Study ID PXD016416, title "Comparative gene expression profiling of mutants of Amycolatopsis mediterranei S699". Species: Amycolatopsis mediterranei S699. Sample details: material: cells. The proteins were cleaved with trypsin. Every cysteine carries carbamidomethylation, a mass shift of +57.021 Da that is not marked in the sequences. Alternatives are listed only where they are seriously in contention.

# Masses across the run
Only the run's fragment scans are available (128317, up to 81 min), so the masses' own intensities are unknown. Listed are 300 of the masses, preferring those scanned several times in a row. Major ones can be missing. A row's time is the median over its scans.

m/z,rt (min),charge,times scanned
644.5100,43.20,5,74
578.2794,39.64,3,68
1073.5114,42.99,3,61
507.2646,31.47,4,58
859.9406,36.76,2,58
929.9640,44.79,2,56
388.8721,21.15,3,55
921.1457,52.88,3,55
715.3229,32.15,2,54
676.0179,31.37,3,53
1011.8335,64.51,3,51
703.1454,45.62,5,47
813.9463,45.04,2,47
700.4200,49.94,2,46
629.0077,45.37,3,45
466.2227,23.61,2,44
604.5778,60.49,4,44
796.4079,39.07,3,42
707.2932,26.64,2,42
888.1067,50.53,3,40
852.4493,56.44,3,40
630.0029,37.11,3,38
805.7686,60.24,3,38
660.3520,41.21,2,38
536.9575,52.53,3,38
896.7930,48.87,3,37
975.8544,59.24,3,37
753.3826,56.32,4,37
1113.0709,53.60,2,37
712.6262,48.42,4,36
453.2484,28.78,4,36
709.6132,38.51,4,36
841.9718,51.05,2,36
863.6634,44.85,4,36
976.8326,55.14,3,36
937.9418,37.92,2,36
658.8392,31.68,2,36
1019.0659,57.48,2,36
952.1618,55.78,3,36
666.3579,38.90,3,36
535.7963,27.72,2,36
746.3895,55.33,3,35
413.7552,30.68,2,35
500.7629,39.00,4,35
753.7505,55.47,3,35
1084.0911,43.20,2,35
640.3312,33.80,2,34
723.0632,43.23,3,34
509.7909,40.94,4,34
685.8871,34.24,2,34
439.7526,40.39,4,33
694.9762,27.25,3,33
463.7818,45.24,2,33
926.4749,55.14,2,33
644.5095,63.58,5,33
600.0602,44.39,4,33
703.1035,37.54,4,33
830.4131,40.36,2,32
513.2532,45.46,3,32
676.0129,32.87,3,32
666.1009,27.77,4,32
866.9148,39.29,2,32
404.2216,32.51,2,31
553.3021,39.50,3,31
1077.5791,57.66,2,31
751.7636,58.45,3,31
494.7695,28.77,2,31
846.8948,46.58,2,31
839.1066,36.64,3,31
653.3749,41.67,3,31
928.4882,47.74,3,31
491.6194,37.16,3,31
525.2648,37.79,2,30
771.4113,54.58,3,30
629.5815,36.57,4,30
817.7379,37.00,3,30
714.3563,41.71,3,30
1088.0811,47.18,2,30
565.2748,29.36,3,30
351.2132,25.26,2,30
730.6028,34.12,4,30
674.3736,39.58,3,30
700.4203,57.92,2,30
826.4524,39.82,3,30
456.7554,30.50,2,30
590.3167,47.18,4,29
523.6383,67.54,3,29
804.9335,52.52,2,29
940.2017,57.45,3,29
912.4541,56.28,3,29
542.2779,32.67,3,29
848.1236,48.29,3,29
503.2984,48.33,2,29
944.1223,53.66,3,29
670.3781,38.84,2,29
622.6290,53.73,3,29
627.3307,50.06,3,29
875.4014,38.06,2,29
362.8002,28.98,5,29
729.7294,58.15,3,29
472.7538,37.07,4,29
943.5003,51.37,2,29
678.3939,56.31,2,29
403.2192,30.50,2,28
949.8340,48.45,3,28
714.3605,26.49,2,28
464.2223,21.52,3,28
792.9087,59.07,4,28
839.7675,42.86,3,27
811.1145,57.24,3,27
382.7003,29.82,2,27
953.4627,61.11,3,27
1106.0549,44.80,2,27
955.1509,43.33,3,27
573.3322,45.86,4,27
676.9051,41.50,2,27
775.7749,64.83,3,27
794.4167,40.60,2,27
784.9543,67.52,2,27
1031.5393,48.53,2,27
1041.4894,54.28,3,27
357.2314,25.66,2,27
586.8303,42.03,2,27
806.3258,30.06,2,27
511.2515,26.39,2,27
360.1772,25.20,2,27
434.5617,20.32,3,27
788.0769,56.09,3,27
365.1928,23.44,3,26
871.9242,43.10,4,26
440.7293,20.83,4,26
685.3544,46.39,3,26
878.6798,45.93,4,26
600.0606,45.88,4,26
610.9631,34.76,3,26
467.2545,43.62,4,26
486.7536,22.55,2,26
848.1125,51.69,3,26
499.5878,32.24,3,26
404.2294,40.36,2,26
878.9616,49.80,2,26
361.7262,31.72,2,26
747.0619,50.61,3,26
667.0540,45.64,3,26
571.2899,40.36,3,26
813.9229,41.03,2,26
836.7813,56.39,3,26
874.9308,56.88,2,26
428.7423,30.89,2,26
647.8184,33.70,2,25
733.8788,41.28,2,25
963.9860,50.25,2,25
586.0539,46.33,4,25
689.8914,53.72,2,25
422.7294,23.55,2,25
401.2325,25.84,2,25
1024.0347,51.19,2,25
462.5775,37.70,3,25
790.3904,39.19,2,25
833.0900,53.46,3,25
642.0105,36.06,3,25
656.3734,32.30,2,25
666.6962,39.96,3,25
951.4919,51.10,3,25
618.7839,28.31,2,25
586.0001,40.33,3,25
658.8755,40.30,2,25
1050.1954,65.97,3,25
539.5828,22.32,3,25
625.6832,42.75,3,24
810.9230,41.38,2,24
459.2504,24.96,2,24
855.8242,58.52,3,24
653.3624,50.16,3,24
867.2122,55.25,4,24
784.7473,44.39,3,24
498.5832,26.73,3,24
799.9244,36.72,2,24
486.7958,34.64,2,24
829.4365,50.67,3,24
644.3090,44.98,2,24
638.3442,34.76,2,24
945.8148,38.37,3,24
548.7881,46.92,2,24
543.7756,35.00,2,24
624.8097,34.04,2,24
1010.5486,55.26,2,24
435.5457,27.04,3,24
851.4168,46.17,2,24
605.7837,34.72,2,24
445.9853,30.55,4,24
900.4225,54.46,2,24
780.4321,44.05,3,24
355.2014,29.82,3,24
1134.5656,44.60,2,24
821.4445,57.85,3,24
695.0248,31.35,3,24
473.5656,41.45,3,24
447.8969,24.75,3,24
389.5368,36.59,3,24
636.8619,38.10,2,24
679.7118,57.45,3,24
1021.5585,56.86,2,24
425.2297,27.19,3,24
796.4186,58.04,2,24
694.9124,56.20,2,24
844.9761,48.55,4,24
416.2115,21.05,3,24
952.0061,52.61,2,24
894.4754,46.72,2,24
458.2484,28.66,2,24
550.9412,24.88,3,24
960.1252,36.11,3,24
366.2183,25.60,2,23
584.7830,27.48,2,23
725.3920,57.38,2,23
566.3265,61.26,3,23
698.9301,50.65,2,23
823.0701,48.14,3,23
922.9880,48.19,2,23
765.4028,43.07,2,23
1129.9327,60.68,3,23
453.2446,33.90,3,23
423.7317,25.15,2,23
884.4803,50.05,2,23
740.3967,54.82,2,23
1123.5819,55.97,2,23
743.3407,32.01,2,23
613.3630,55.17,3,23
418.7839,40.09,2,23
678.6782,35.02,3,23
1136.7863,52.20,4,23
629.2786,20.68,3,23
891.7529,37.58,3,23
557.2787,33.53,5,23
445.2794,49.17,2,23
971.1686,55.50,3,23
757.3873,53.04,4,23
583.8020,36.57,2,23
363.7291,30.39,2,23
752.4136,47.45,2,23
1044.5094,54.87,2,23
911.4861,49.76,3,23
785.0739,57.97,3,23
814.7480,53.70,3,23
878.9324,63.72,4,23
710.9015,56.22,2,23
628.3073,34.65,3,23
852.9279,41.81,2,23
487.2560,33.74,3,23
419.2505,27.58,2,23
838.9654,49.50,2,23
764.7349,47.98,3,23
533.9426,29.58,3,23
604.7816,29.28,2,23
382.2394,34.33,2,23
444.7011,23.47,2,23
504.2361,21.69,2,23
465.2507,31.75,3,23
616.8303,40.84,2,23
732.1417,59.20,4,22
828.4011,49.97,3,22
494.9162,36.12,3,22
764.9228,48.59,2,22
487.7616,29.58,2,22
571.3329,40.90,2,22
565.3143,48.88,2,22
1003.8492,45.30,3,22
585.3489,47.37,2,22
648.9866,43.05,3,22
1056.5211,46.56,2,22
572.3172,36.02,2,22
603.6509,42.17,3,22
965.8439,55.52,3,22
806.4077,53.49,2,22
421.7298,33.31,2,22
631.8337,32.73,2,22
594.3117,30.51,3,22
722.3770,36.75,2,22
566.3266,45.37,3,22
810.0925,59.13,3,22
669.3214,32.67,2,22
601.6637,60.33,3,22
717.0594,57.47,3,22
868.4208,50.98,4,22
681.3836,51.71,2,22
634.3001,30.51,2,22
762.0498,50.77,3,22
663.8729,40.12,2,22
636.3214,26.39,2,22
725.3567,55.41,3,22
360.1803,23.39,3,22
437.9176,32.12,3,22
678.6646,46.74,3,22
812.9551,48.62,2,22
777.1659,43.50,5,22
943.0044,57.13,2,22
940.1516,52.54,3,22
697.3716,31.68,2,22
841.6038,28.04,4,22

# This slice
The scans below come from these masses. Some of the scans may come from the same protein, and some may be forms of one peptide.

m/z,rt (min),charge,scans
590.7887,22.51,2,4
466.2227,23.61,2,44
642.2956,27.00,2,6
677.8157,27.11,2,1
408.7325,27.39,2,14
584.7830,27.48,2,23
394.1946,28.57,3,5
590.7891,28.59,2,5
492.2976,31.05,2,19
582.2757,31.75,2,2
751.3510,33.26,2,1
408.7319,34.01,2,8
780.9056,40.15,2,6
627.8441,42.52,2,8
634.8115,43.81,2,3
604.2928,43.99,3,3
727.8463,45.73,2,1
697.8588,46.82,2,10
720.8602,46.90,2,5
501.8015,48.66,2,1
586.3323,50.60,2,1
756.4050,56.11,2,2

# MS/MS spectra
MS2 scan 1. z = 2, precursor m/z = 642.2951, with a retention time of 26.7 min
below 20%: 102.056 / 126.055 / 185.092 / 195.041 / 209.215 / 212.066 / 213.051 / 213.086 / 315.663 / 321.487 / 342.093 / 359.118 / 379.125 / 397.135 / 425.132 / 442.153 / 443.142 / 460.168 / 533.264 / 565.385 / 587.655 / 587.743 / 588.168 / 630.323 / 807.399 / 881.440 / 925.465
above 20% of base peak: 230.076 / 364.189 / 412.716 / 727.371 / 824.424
Suggested sequence: DNETPPPSEAAR 99%
From: Uncharacterized protein (RAM_00205, A0A9R0NQ32)
Interpreted peaks:
- 102.056: Imm-E
- 185.092: int. PS
- 212.066: b2-H2O
- 213.051: b2-NH3
- 230.076: b2
- 315.663: y6++
- 342.093: b3-NH3
- 359.118: b3
- 364.189: y7++
- 412.716: y8++
- 442.153: b4-H2O
- 443.142: b4-NH3
- 460.168: b4
- 533.264: y5
- 630.323: y6
- 727.371: y7
- 807.399: y8-NH3
- 824.424: y8
- 925.465: y9

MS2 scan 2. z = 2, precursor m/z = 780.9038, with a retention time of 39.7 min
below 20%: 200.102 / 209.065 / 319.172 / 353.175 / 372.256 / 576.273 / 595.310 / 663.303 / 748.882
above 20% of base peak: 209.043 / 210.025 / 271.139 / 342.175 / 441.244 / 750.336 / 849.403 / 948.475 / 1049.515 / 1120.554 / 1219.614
Suggested sequence: AAQAVATVVSSAGESGR 99%
From: Alginate regulatory protein AlgP (RAM_15815, A0A9R0U8G9)
Interpreted peaks:
- 200.102: int. AQ
- 271.139: b3
- 319.172: y3
- 342.175: b4
- 441.244: b5
- 576.273: y6
- 595.310: b7-H2O
- 663.303: y7
- 750.336: y8
- 849.403: y9
- 948.475: y10
- 1049.515: y11
- 1120.554: y12
- 1219.614: y13

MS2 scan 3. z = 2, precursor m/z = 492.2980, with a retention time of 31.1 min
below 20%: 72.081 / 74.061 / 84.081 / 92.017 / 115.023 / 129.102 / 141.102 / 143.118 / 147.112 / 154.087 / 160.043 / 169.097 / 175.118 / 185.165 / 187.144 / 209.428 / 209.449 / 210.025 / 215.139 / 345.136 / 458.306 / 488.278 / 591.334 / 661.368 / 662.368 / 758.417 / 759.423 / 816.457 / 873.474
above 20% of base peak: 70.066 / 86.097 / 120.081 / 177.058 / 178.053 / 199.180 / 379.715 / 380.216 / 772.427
Suggested sequence: not identified

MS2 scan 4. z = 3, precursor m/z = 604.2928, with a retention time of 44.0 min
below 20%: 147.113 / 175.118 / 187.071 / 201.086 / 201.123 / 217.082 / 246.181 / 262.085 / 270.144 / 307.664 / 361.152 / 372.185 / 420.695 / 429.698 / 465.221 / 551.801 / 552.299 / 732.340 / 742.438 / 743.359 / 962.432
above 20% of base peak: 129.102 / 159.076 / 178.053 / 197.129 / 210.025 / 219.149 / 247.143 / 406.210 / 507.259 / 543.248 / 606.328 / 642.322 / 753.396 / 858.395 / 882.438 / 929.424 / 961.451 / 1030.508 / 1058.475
Suggested sequence: AERGEVTDAEFVTCVK 99%
From: Uncharacterized protein (RAM_00205, A0A9R0NQ32)
Interpreted peaks:
- 129.102: y1-H2O
- 147.113: y1
- 159.076: int. GE-CO
- 187.071: int. GE
- 201.086: b2
- 201.123: int. VT
- 217.082: int. TD
- 219.149: int. FV-CO
- 246.181: y2
- 247.143: int. FV
- 262.085: int. TC
- 361.152: int. VTC
- 372.185: b7++
- 406.210: y3
- 420.695: b8-H2O++
- 429.698: b8++
- 465.221: b9++
- 507.259: y4
- 543.248: b5
- 606.328: y5
- 642.322: b6
- 743.359: b7
- 753.396: y6
- 858.395: b8
- 882.438: y7
- 929.424: b9
- 1058.475: b10

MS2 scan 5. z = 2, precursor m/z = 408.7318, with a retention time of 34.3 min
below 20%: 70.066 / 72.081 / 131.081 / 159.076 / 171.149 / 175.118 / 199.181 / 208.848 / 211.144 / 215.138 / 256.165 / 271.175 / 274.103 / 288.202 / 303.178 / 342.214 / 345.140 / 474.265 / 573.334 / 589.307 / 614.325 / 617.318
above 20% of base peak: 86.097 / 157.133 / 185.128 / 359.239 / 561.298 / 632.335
Suggested sequence: ALASDAIR 99%
From: Uncharacterized protein (RAM_00205, A0A9R0NQ32)
Interpreted peaks:
- 86.097: Imm-L/I
- 131.081: int. AS-CO
- 157.133: a2
- 159.076: int. AS
- 175.118: y1
- 185.128: b2
- 256.165: b3
- 271.175: y2-NH3
- 274.103: int. ASD
- 288.202: y2
- 342.214: y3-NH3
- 345.140: int. ASDA
- 359.239: y3
- 474.265: y4
- 561.298: y5
- 614.325: y6-H2O
- 632.335: y6

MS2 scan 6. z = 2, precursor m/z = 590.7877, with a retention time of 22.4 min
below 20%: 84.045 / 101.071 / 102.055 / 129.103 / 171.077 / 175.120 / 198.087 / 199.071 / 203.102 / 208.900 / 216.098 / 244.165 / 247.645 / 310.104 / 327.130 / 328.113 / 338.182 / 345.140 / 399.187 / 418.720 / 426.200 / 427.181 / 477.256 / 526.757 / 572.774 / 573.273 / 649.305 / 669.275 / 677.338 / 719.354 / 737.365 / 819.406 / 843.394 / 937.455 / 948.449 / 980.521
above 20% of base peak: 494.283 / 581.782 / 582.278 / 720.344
Suggested sequence: QSEVAGDRYR 99%
From: Uncharacterized protein (RAM_00205, A0A9R0NQ32)
Interpreted peaks:
- 84.045: Imm-E-H2O
- 101.071: a1
- 102.055: Imm-E
- 175.120: y1
- 198.087: b2-H2O
- 199.071: b2-NH3
- 216.098: b2
- 327.130: b3-H2O
- 328.113: b3-NH3
- 338.182: y2
- 345.140: b3
- 418.720: y7++
- 426.200: b4-H2O
- 427.181: b4-NH3
- 477.256: y3-NH3
- 494.283: y3
- 526.757: y9++
- 581.782: prec-H2O++
- 582.278: prec-NH3++
- 649.305: y5-NH3
- 719.354: y6-H2O
- 720.344: y6-NH3
- 737.365: y6
- 819.406: y7-NH3
- 843.394: b8
- 948.449: y8-NH3

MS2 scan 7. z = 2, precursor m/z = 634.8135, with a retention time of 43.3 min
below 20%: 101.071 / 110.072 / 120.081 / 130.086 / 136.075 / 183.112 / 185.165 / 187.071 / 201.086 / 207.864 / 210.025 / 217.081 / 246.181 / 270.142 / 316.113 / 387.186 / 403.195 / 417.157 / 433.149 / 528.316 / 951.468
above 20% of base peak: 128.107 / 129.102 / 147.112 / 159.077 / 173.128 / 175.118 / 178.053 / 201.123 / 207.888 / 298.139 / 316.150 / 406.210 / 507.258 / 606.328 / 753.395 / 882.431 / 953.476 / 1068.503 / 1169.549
Relative to scan 4, this peptide measures about 542.24 Da lighter. Recurring here: that scan's y1, y2, y3, y4, y5, y6 and y7. Shifted by that mass: that scan's b8 to 316.150 (b3 here), b9 to 387.186 (b4 here).
Suggested sequence: VTDAEFVTCVK 99%
From: Uncharacterized protein (RAM_00205, A0A9R0NQ32)
Interpreted peaks:
- 120.081: Imm-F
- 129.102: y1-H2O
- 130.086: y1-NH3
- 147.112: y1
- 159.077: int. DA-CO
- 173.128: a2
- 183.112: b2-H2O
- 187.071: int. DA
- 201.086: int. AE
- 201.123: b2
- 217.081: int. TD
- 246.181: y2
- 298.139: b3-H2O
- 316.113: int. DAE
- 316.150: b3
- 387.186: b4
- 406.210: y3
- 507.258: y4
- 606.328: y5
- 753.395: y6
- 882.431: y7
- 953.476: y8
- 1068.503: y9
- 1169.549: y10

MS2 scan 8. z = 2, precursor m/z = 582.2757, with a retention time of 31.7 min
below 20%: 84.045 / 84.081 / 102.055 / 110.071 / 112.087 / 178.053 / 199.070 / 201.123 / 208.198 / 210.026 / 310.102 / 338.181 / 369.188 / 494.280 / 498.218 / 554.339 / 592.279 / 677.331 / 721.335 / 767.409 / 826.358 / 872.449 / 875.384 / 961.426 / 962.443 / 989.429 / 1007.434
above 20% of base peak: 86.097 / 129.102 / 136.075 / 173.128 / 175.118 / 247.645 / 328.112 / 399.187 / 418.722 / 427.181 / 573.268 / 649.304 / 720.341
Compared with scan 6, the neutral mass is about 17.02 Da lighter. The peaks in common include scan 6's y1, y2, y3 and y7++. Shifted by that mass: that scan's b2 to 199.070, b3 to 328.112, b8 to 826.358.
Suggested sequence: [Gln->pyro-Glu]-QSEVAGDRYR 99%
From: Uncharacterized protein (RAM_00205, A0A9R0NQ32)
Interpreted peaks:
- 84.045: a1
- 102.055: Imm-E
- 112.087: Imm-R-NH3
- 136.075: Imm-Y
- 175.118: y1
- 199.070: b2
- 310.102: b3-H2O
- 328.112: b3
- 338.181: y2
- 369.188: y6++
- 399.187: a4
- 418.722: y7++
- 427.181: b4
- 494.280: y3
- 498.218: b5
- 573.268: prec-H2O++
- 592.279: y4-NH3
- 649.304: y5-NH3
- 720.341: y6-NH3
- 826.358: b8
- 989.429: b9

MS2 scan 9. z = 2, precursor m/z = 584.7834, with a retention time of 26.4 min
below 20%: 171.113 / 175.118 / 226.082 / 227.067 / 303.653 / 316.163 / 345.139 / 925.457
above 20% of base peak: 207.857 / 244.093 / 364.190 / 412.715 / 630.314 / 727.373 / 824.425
Against scan 1, this peptide measures about 115.02 Da lighter. The peaks in common include that scan's y6, y7, y7++, y8 and y8++. Shifted by that mass: scan 1's b3 to 244.093 (b2 here), b4 to 345.139 (b3 here).
Suggested sequence: NETPPPSEAAR 99%
From: Uncharacterized protein (RAM_00205, A0A9R0NQ32)
Interpreted peaks:
- 175.118: y1
- 226.082: b2-H2O
- 227.067: b2-NH3
- 244.093: b2
- 345.139: b3
- 364.190: y7++
- 412.715: y8++
- 630.314: y6
- 727.373: y7
- 824.425: y8

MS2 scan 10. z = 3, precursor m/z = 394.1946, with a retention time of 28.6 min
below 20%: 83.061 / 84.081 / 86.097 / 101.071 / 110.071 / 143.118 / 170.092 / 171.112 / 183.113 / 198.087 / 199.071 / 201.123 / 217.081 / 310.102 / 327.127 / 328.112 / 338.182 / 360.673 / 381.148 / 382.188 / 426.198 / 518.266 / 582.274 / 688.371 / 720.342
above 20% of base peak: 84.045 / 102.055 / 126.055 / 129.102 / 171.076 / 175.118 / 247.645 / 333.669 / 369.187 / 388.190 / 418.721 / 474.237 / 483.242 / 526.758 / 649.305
The same neutral mass as scan 6, at another charge, but 6 min later. Shared peaks include scan 6's y1, y2, y7++ and y9++.
Suggested sequence: QSEVAGDRYR 99%
From: Uncharacterized protein (RAM_00205, A0A9R0NQ32)
Interpreted peaks:
- 84.045: Imm-E-H2O
- 101.071: a1
- 102.055: Imm-E
- 143.118: int. VA-CO
- 171.112: int. VA
- 175.118: y1
- 198.087: b2-H2O
- 199.071: b2-NH3
- 217.081: int. SE
- 247.645: y3++
- 327.127: b3-H2O
- 328.112: b3-NH3
- 333.669: y5++
- 338.182: y2
- 360.673: y6-NH3++
- 369.187: y6++
- 388.190: prec-H2O+++
- 418.721: y7++
- 426.198: b4-H2O
- 474.237: y8-H2O++
- 483.242: y8++
- 526.758: y9++
- 649.305: y5-NH3
- 720.342: y6-NH3

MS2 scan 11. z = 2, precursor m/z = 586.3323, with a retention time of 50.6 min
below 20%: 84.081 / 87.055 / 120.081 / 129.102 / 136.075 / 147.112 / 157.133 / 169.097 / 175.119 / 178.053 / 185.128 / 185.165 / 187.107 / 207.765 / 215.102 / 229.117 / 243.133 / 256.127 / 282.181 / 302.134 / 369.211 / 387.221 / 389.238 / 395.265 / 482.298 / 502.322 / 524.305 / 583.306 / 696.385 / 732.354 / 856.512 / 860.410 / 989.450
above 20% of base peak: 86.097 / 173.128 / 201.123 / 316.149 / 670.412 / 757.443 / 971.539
Suggested sequence: SLDVSPALLEK 99%
From: Uncharacterized protein (RAM_00205, A0A9R0NQ32)
Interpreted peaks:
- 84.081: Imm-K-NH3
- 86.097: Imm-L/I
- 129.102: y1-H2O
- 147.112: y1
- 157.133: int. AL-CO
- 169.097: int. PA
- 173.128: a2
- 185.128: int. AL
- 187.107: int. VS
- 201.123: b2
- 215.102: int. DV
- 229.117: int. LD
- 243.133: int. LE
- 256.127: int. SPA
- 282.181: int. PAL
- 302.134: int. DVS
- 316.149: b3
- 369.211: int. SPAL
- 389.238: y3
- 395.265: int. PALL
- 502.322: y4
- 524.305: int. PALLE
- 670.412: y6
- 757.443: y7
- 856.512: y8
- 971.539: y9

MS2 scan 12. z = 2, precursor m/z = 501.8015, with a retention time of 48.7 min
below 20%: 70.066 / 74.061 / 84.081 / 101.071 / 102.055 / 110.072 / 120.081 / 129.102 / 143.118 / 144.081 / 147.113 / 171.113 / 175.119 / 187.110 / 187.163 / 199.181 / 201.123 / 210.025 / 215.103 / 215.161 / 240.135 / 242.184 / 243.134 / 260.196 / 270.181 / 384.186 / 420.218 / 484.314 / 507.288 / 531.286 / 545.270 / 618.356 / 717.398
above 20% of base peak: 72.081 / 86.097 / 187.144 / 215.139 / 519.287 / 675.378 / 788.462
Suggested sequence: TLLGVVSASR 99%
From: CBS domain-containing protein (RAM_29380, A0A9R0UB25)
Interpreted peaks:
- 72.081: Imm-V
- 74.061: a1
- 86.097: Imm-L/I
- 143.118: int. LG-CO
- 171.113: int. LG
- 175.119: y1
- 187.144: a2
- 215.139: b2
- 270.181: int. LGV
- 420.218: y4
- 484.314: b5
- 519.287: y5
- 618.356: y6
- 675.378: y7
- 788.462: y8

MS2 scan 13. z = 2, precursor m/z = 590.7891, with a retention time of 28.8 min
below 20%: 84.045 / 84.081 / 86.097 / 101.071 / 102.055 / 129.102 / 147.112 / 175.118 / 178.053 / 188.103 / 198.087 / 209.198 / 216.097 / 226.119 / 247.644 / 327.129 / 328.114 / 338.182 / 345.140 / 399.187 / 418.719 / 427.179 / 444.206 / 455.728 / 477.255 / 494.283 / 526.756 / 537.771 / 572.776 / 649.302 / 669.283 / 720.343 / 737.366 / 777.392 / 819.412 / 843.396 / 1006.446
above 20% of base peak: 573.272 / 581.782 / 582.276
The same neutral mass as scan 10, at another charge and at about the same time. Shared peaks include that scan's y1, y2, y7++ and y9++.
Suggested sequence: QSEVAGDRYR 99%
From: Uncharacterized protein (RAM_00205, A0A9R0NQ32)
Interpreted peaks:
- 84.045: Imm-E-H2O
- 101.071: a1
- 102.055: Imm-E
- 175.118: y1
- 188.103: a2
- 198.087: b2-H2O
- 216.097: b2
- 327.129: b3-H2O
- 328.114: b3-NH3
- 338.182: y2
- 345.140: b3
- 418.719: y7++
- 427.179: b4-NH3
- 444.206: b4
- 477.255: y3-NH3
- 494.283: y3
- 526.756: y9++
- 581.782: prec-H2O++
- 582.276: prec-NH3++
- 649.302: y5-NH3
- 669.283: b7-H2O
- 720.343: y6-NH3
- 737.366: y6
- 819.412: y7-NH3
- 843.396: b8
- 1006.446: b9

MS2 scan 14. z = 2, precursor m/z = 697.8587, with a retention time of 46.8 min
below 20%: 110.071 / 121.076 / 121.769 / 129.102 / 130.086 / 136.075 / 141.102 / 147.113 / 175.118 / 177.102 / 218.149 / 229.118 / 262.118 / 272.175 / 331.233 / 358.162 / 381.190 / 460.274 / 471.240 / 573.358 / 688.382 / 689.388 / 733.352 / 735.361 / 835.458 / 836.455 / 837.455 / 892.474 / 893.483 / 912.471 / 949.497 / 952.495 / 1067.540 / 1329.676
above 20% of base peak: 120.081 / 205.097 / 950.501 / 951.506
Suggested sequence: no peptide assigned

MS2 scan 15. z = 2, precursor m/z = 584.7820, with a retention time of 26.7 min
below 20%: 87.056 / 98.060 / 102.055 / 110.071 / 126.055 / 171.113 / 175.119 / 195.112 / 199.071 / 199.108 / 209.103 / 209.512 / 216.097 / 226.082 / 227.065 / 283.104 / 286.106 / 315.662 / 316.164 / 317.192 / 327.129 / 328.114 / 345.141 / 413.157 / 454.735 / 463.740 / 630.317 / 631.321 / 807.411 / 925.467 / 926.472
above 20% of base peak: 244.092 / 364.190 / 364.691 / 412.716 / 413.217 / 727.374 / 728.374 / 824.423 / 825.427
The same precursor as scan 9 and at about the same time. The peaks in common include scan 9's b2, b3, y1, y6, y7, y7++, y8 and y8++.
Suggested sequence: NETPPPSEAAR 99%
From: Uncharacterized protein (RAM_00205, A0A9R0NQ32)
Interpreted peaks:
- 87.056: a1
- 102.055: Imm-E
- 171.113: int. TP-CO
- 175.119: y1
- 195.112: int. PP
- 199.108: int. TP
- 216.097: a2
- 226.082: b2-H2O
- 227.065: b2-NH3
- 244.092: b2
- 315.662: y6++
- 317.192: y3
- 327.129: b3-H2O
- 328.114: b3-NH3
- 345.141: b3
- 364.190: y7++
- 412.716: y8++
- 630.317: y6
- 727.374: y7
- 824.423: y8
- 925.467: y9

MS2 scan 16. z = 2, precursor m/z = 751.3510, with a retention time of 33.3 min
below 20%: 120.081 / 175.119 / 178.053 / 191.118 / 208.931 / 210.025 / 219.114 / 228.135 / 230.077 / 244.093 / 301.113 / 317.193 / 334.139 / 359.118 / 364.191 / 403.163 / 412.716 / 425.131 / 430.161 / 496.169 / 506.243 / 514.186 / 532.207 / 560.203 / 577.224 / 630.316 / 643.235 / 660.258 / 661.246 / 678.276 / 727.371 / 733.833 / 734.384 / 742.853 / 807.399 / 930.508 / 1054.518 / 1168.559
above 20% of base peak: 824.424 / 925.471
Against scan 1, the neutral mass is about 218.11 Da heavier. The peaks in common include that scan's y6, y7, y7++, y8, y8++ and y9. Moved by the same mass: that scan's b3 to 577.224 (b5 here), b4 to 678.276 (b6 here).
Suggested sequence: FADNETPPPSEAAR 99%
From: Uncharacterized protein (RAM_00205, A0A9R0NQ32)
Interpreted peaks:
- 120.081: Imm-F
- 175.119: y1
- 191.118: a2
- 219.114: b2
- 230.077: int. DN
- 244.093: int. NE
- 301.113: int. ADN
- 317.193: y3
- 334.139: b3
- 359.118: int. DNE
- 364.191: y7++
- 412.716: y8++
- 560.203: b5-NH3
- 577.224: b5
- 630.316: y6
- 660.258: b6-H2O
- 661.246: b6-NH3
- 678.276: b6
- 727.371: y7
- 807.399: y8-NH3
- 824.424: y8
- 925.471: y9
- 1054.518: y10
- 1168.559: y11

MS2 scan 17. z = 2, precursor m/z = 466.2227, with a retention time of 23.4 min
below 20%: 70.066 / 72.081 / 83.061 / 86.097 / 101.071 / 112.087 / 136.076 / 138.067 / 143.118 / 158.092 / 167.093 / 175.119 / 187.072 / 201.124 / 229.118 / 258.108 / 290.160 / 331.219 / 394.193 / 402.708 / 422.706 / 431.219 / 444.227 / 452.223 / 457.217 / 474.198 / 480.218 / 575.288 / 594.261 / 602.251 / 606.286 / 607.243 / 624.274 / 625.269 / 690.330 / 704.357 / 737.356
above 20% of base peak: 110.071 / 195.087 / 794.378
Suggested sequence: not identified

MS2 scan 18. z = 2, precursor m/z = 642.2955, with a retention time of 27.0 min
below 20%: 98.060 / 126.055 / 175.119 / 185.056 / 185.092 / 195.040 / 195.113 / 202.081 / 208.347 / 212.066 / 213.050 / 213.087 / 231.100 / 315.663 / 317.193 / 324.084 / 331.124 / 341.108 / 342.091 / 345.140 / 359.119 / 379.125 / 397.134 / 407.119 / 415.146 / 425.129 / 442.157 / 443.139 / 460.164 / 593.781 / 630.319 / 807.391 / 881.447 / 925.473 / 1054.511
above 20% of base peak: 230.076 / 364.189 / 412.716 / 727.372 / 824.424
The same precursor as scan 1 and at about the same time. Recurring here: scan 1's b4, y6, y6++, y7, y7++, y8, y8++ and y9.
Suggested sequence: DNETPPPSEAAR 99%
From: Uncharacterized protein (RAM_00205, A0A9R0NQ32)
Interpreted peaks:
- 175.119: y1
- 185.092: int. PS
- 195.113: int. PP
- 202.081: a2
- 212.066: b2-H2O
- 213.050: b2-NH3
- 230.076: b2
- 315.663: y6++
- 317.193: y3
- 331.124: a3
- 341.108: b3-H2O
- 342.091: b3-NH3
- 345.140: int. NET
- 359.119: b3
- 364.189: y7++
- 412.716: y8++
- 442.157: b4-H2O
- 443.139: b4-NH3
- 460.164: b4
- 630.319: y6
- 727.372: y7
- 807.391: y8-NH3
- 824.424: y8
- 925.473: y9
- 1054.511: y10

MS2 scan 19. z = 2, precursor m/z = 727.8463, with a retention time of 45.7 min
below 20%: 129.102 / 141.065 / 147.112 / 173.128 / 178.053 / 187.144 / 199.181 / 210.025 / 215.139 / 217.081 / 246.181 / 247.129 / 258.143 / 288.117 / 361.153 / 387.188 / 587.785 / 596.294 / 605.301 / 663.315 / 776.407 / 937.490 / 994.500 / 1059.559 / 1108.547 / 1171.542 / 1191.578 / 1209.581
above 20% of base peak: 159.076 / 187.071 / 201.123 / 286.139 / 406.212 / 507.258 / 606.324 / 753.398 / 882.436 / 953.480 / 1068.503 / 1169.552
Relative to scan 7, this peptide measures about 186.07 Da heavier. Recurring here: that scan's y3, y4, y5, y6, y7, y8, y9 and y10. Shifted by that mass: that scan's b2 to 387.188 (b4 here).
Suggested sequence: GEVTDAEFVTCVK 99%
From: Uncharacterized protein (RAM_00205, A0A9R0NQ32)
Interpreted peaks:
- 129.102: y1-H2O
- 147.112: y1
- 159.076: a2
- 173.128: int. VT-CO
- 187.071: b2
- 201.123: int. VT
- 217.081: int. TD
- 246.181: y2
- 258.143: a3
- 286.139: b3
- 288.117: int. TDA
- 361.153: int. VTC
- 387.188: b4
- 406.212: y3
- 507.258: y4
- 606.324: y5
- 753.398: y6
- 882.436: y7
- 953.480: y8
- 1068.503: y9
- 1169.552: y10

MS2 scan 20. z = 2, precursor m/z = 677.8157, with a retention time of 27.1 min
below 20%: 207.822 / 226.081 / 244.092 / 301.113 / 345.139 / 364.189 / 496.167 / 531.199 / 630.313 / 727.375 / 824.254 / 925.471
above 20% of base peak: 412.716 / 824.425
Against scan 18, the neutral mass is about 71.04 Da heavier. Shared peaks include that scan's y6, y7, y7++, y8, y8++ and y9. Moved by the same mass: that scan's b2 to 301.113 (b3 here), b4 to 531.199 (b5 here).
Suggested sequence: ADNETPPPSEAAR 90%
From: Uncharacterized protein (RAM_00205, A0A9R0NQ32)
Interpreted peaks:
- 226.081: int. NE-H2O
- 244.092: int. NE
- 301.113: b3
- 345.139: int. NET
- 364.189: y7++
- 412.716: y8++
- 531.199: b5
- 630.313: y6
- 727.375: y7
- 824.425: y8
- 925.471: y9

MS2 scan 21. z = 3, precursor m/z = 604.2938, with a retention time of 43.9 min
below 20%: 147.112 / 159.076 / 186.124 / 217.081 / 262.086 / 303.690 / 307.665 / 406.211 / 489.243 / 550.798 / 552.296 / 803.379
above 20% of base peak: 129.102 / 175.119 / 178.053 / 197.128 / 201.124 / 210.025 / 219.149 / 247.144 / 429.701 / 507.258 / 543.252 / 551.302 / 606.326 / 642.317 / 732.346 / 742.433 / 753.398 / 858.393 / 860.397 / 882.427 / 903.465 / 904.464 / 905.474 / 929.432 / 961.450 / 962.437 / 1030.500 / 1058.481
The same precursor as scan 4 and at about the same time. Recurring here: scan 4's b9, b10, y1, y3, y4, y5, y6 and y7.
Suggested sequence: AERGEVTDAEFVTCVK 99%
From: Uncharacterized protein (RAM_00205, A0A9R0NQ32)
Interpreted peaks:
- 129.102: y1-H2O
- 147.112: y1
- 406.211: y3
- 429.701: b8++
- 489.243: y4-H2O
- 507.258: y4
- 543.252: b5
- 606.326: y5
- 642.317: b6
- 753.398: y6
- 858.393: b8
- 882.427: y7
- 929.432: b9
- 1058.481: b10

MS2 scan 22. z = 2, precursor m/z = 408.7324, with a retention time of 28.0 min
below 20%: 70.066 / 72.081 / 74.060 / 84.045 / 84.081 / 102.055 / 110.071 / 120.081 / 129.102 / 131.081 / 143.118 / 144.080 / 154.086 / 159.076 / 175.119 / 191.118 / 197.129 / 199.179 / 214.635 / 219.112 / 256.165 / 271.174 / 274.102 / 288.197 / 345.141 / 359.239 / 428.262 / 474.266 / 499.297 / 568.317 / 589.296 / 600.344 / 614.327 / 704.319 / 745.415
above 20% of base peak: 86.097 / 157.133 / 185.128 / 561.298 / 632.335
Same precursor as scan 5, but 6 min earlier. The peaks in common include that scan's b2, b3, y1, y3, y4, y5 and y6.
Suggested sequence: ALASDAIR 99%
From: Uncharacterized protein (RAM_00205, A0A9R0NQ32)
Interpreted peaks:
- 86.097: Imm-L/I
- 131.081: int. AS-CO
- 157.133: a2
- 159.076: int. AS
- 175.119: y1
- 185.128: b2
- 256.165: b3
- 271.174: y2-NH3
- 274.102: int. ASD
- 345.141: int. ASDA
- 359.239: y3
- 474.266: y4
- 561.298: y5
- 614.327: y6-H2O
- 632.335: y6
- 745.415: y7

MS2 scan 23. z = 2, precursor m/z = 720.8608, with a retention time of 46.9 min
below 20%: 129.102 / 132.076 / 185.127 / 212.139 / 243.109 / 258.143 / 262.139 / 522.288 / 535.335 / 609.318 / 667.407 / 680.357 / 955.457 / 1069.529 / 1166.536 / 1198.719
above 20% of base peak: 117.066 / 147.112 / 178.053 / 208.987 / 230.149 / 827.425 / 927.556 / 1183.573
Suggested sequence: unknown

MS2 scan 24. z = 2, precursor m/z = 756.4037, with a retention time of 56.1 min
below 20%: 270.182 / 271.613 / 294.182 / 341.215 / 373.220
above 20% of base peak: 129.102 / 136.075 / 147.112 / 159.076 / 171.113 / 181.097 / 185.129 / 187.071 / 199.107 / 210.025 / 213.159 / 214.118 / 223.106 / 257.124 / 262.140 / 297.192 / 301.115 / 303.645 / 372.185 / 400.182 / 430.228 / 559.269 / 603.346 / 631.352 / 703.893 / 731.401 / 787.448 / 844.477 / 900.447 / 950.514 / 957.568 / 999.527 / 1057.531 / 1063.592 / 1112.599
Suggested sequence: no peptide assigned

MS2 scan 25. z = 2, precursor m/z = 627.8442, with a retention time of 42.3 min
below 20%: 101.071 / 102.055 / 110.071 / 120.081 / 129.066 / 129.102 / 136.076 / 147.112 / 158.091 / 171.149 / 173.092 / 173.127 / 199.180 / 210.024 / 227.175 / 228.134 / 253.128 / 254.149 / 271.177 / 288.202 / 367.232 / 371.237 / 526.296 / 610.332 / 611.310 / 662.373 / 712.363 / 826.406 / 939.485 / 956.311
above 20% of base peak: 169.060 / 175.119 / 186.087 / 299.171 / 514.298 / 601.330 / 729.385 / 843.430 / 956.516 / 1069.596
Suggested sequence: GQLLNQSPELR 99%
From: Uncharacterized protein (RAM_00205, A0A9R0NQ32)
Interpreted peaks:
- 101.071: Imm-Q
- 102.055: Imm-E
- 158.091: a2
- 169.060: b2-NH3
- 175.119: y1
- 186.087: b2
- 199.180: int. LL-CO
- 227.175: int. LL
- 228.134: int. LN
- 271.177: a3
- 288.202: y2
- 299.171: b3
- 514.298: y4
- 526.296: b5
- 601.330: y5
- 712.363: y6-NH3
- 729.385: y6
- 826.406: y7-NH3
- 843.430: y7
- 939.485: y8-NH3
- 956.516: y8
- 1069.596: y9

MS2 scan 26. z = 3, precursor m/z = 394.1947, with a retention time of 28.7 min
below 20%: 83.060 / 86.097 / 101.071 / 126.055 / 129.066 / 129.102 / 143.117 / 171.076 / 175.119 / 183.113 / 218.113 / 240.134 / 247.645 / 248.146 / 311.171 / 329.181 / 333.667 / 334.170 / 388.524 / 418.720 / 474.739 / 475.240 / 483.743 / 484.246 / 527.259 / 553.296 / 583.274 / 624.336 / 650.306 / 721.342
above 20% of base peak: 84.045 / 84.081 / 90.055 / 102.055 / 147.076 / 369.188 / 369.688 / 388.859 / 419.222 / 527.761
Same precursor as scan 10 and at about the same time. Recurring here: that scan's y1, y3++, y5++, y6++ and y7++.
Suggested sequence: QSEVAGDRYR 90%
From: Uncharacterized protein (RAM_00205, A0A9R0NQ32)
Interpreted peaks:
- 84.045: Imm-E-H2O
- 101.071: a1
- 102.055: Imm-E
- 175.119: y1
- 247.645: y3++
- 333.667: y5++
- 369.188: y6++
- 388.524: prec-NH3+++
- 418.720: y7++

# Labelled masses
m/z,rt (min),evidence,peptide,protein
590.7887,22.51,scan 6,QSEVAGDRYR,Uncharacterized protein (A0A9R0NQ32)
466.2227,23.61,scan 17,unlabelled,-
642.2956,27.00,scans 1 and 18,DNETPPPSEAAR,Uncharacterized protein (A0A9R0NQ32)
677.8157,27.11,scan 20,ADNETPPPSEAAR,Uncharacterized protein (A0A9R0NQ32)
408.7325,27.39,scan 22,ALASDAIR,Uncharacterized protein (A0A9R0NQ32)
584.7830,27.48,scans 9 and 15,NETPPPSEAAR,Uncharacterized protein (A0A9R0NQ32)
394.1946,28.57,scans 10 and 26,QSEVAGDRYR,Uncharacterized protein (A0A9R0NQ32)
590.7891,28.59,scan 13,QSEVAGDRYR,Uncharacterized protein (A0A9R0NQ32)
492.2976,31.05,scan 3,unlabelled,-
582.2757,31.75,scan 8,[Gln->pyro-Glu]-QSEVAGDRYR,Uncharacterized protein (A0A9R0NQ32)
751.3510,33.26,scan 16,FADNETPPPSEAAR,Uncharacterized protein (A0A9R0NQ32)
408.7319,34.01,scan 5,ALASDAIR,Uncharacterized protein (A0A9R0NQ32)
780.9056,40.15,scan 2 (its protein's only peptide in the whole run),AAQAVATVVSSAGESGR,Alginate regulatory protein AlgP (A0A9R0U8G9) (rests on one peptide)
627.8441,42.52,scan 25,GQLLNQSPELR,Uncharacterized protein (A0A9R0NQ32)
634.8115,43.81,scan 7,VTDAEFVTCVK,Uncharacterized protein (A0A9R0NQ32)
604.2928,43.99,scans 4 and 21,AERGEVTDAEFVTCVK,Uncharacterized protein (A0A9R0NQ32)
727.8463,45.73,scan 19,GEVTDAEFVTCVK,Uncharacterized protein (A0A9R0NQ32)
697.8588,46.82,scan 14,unlabelled,-
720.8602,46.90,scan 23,unlabelled,-
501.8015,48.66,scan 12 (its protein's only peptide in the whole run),TLLGVVSASR,CBS domain-containing protein (A0A9R0UB25) (rests on one peptide)
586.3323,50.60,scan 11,SLDVSPALLEK,Uncharacterized protein (A0A9R0NQ32)
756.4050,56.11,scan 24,unlabelled,-

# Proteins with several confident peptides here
- Scans 1, 4, 5, 6, 7, 8, 9, 10, 11, 13, 15, 16, 18, 19, 20, 21, 22, 25 and 26: 11 peptides of Uncharacterized protein (RAM_00205, A0A9R0NQ32). These scans cover residues 2-28, 52-65, 71-78, 102-111 and 118-128 of its 130 residues.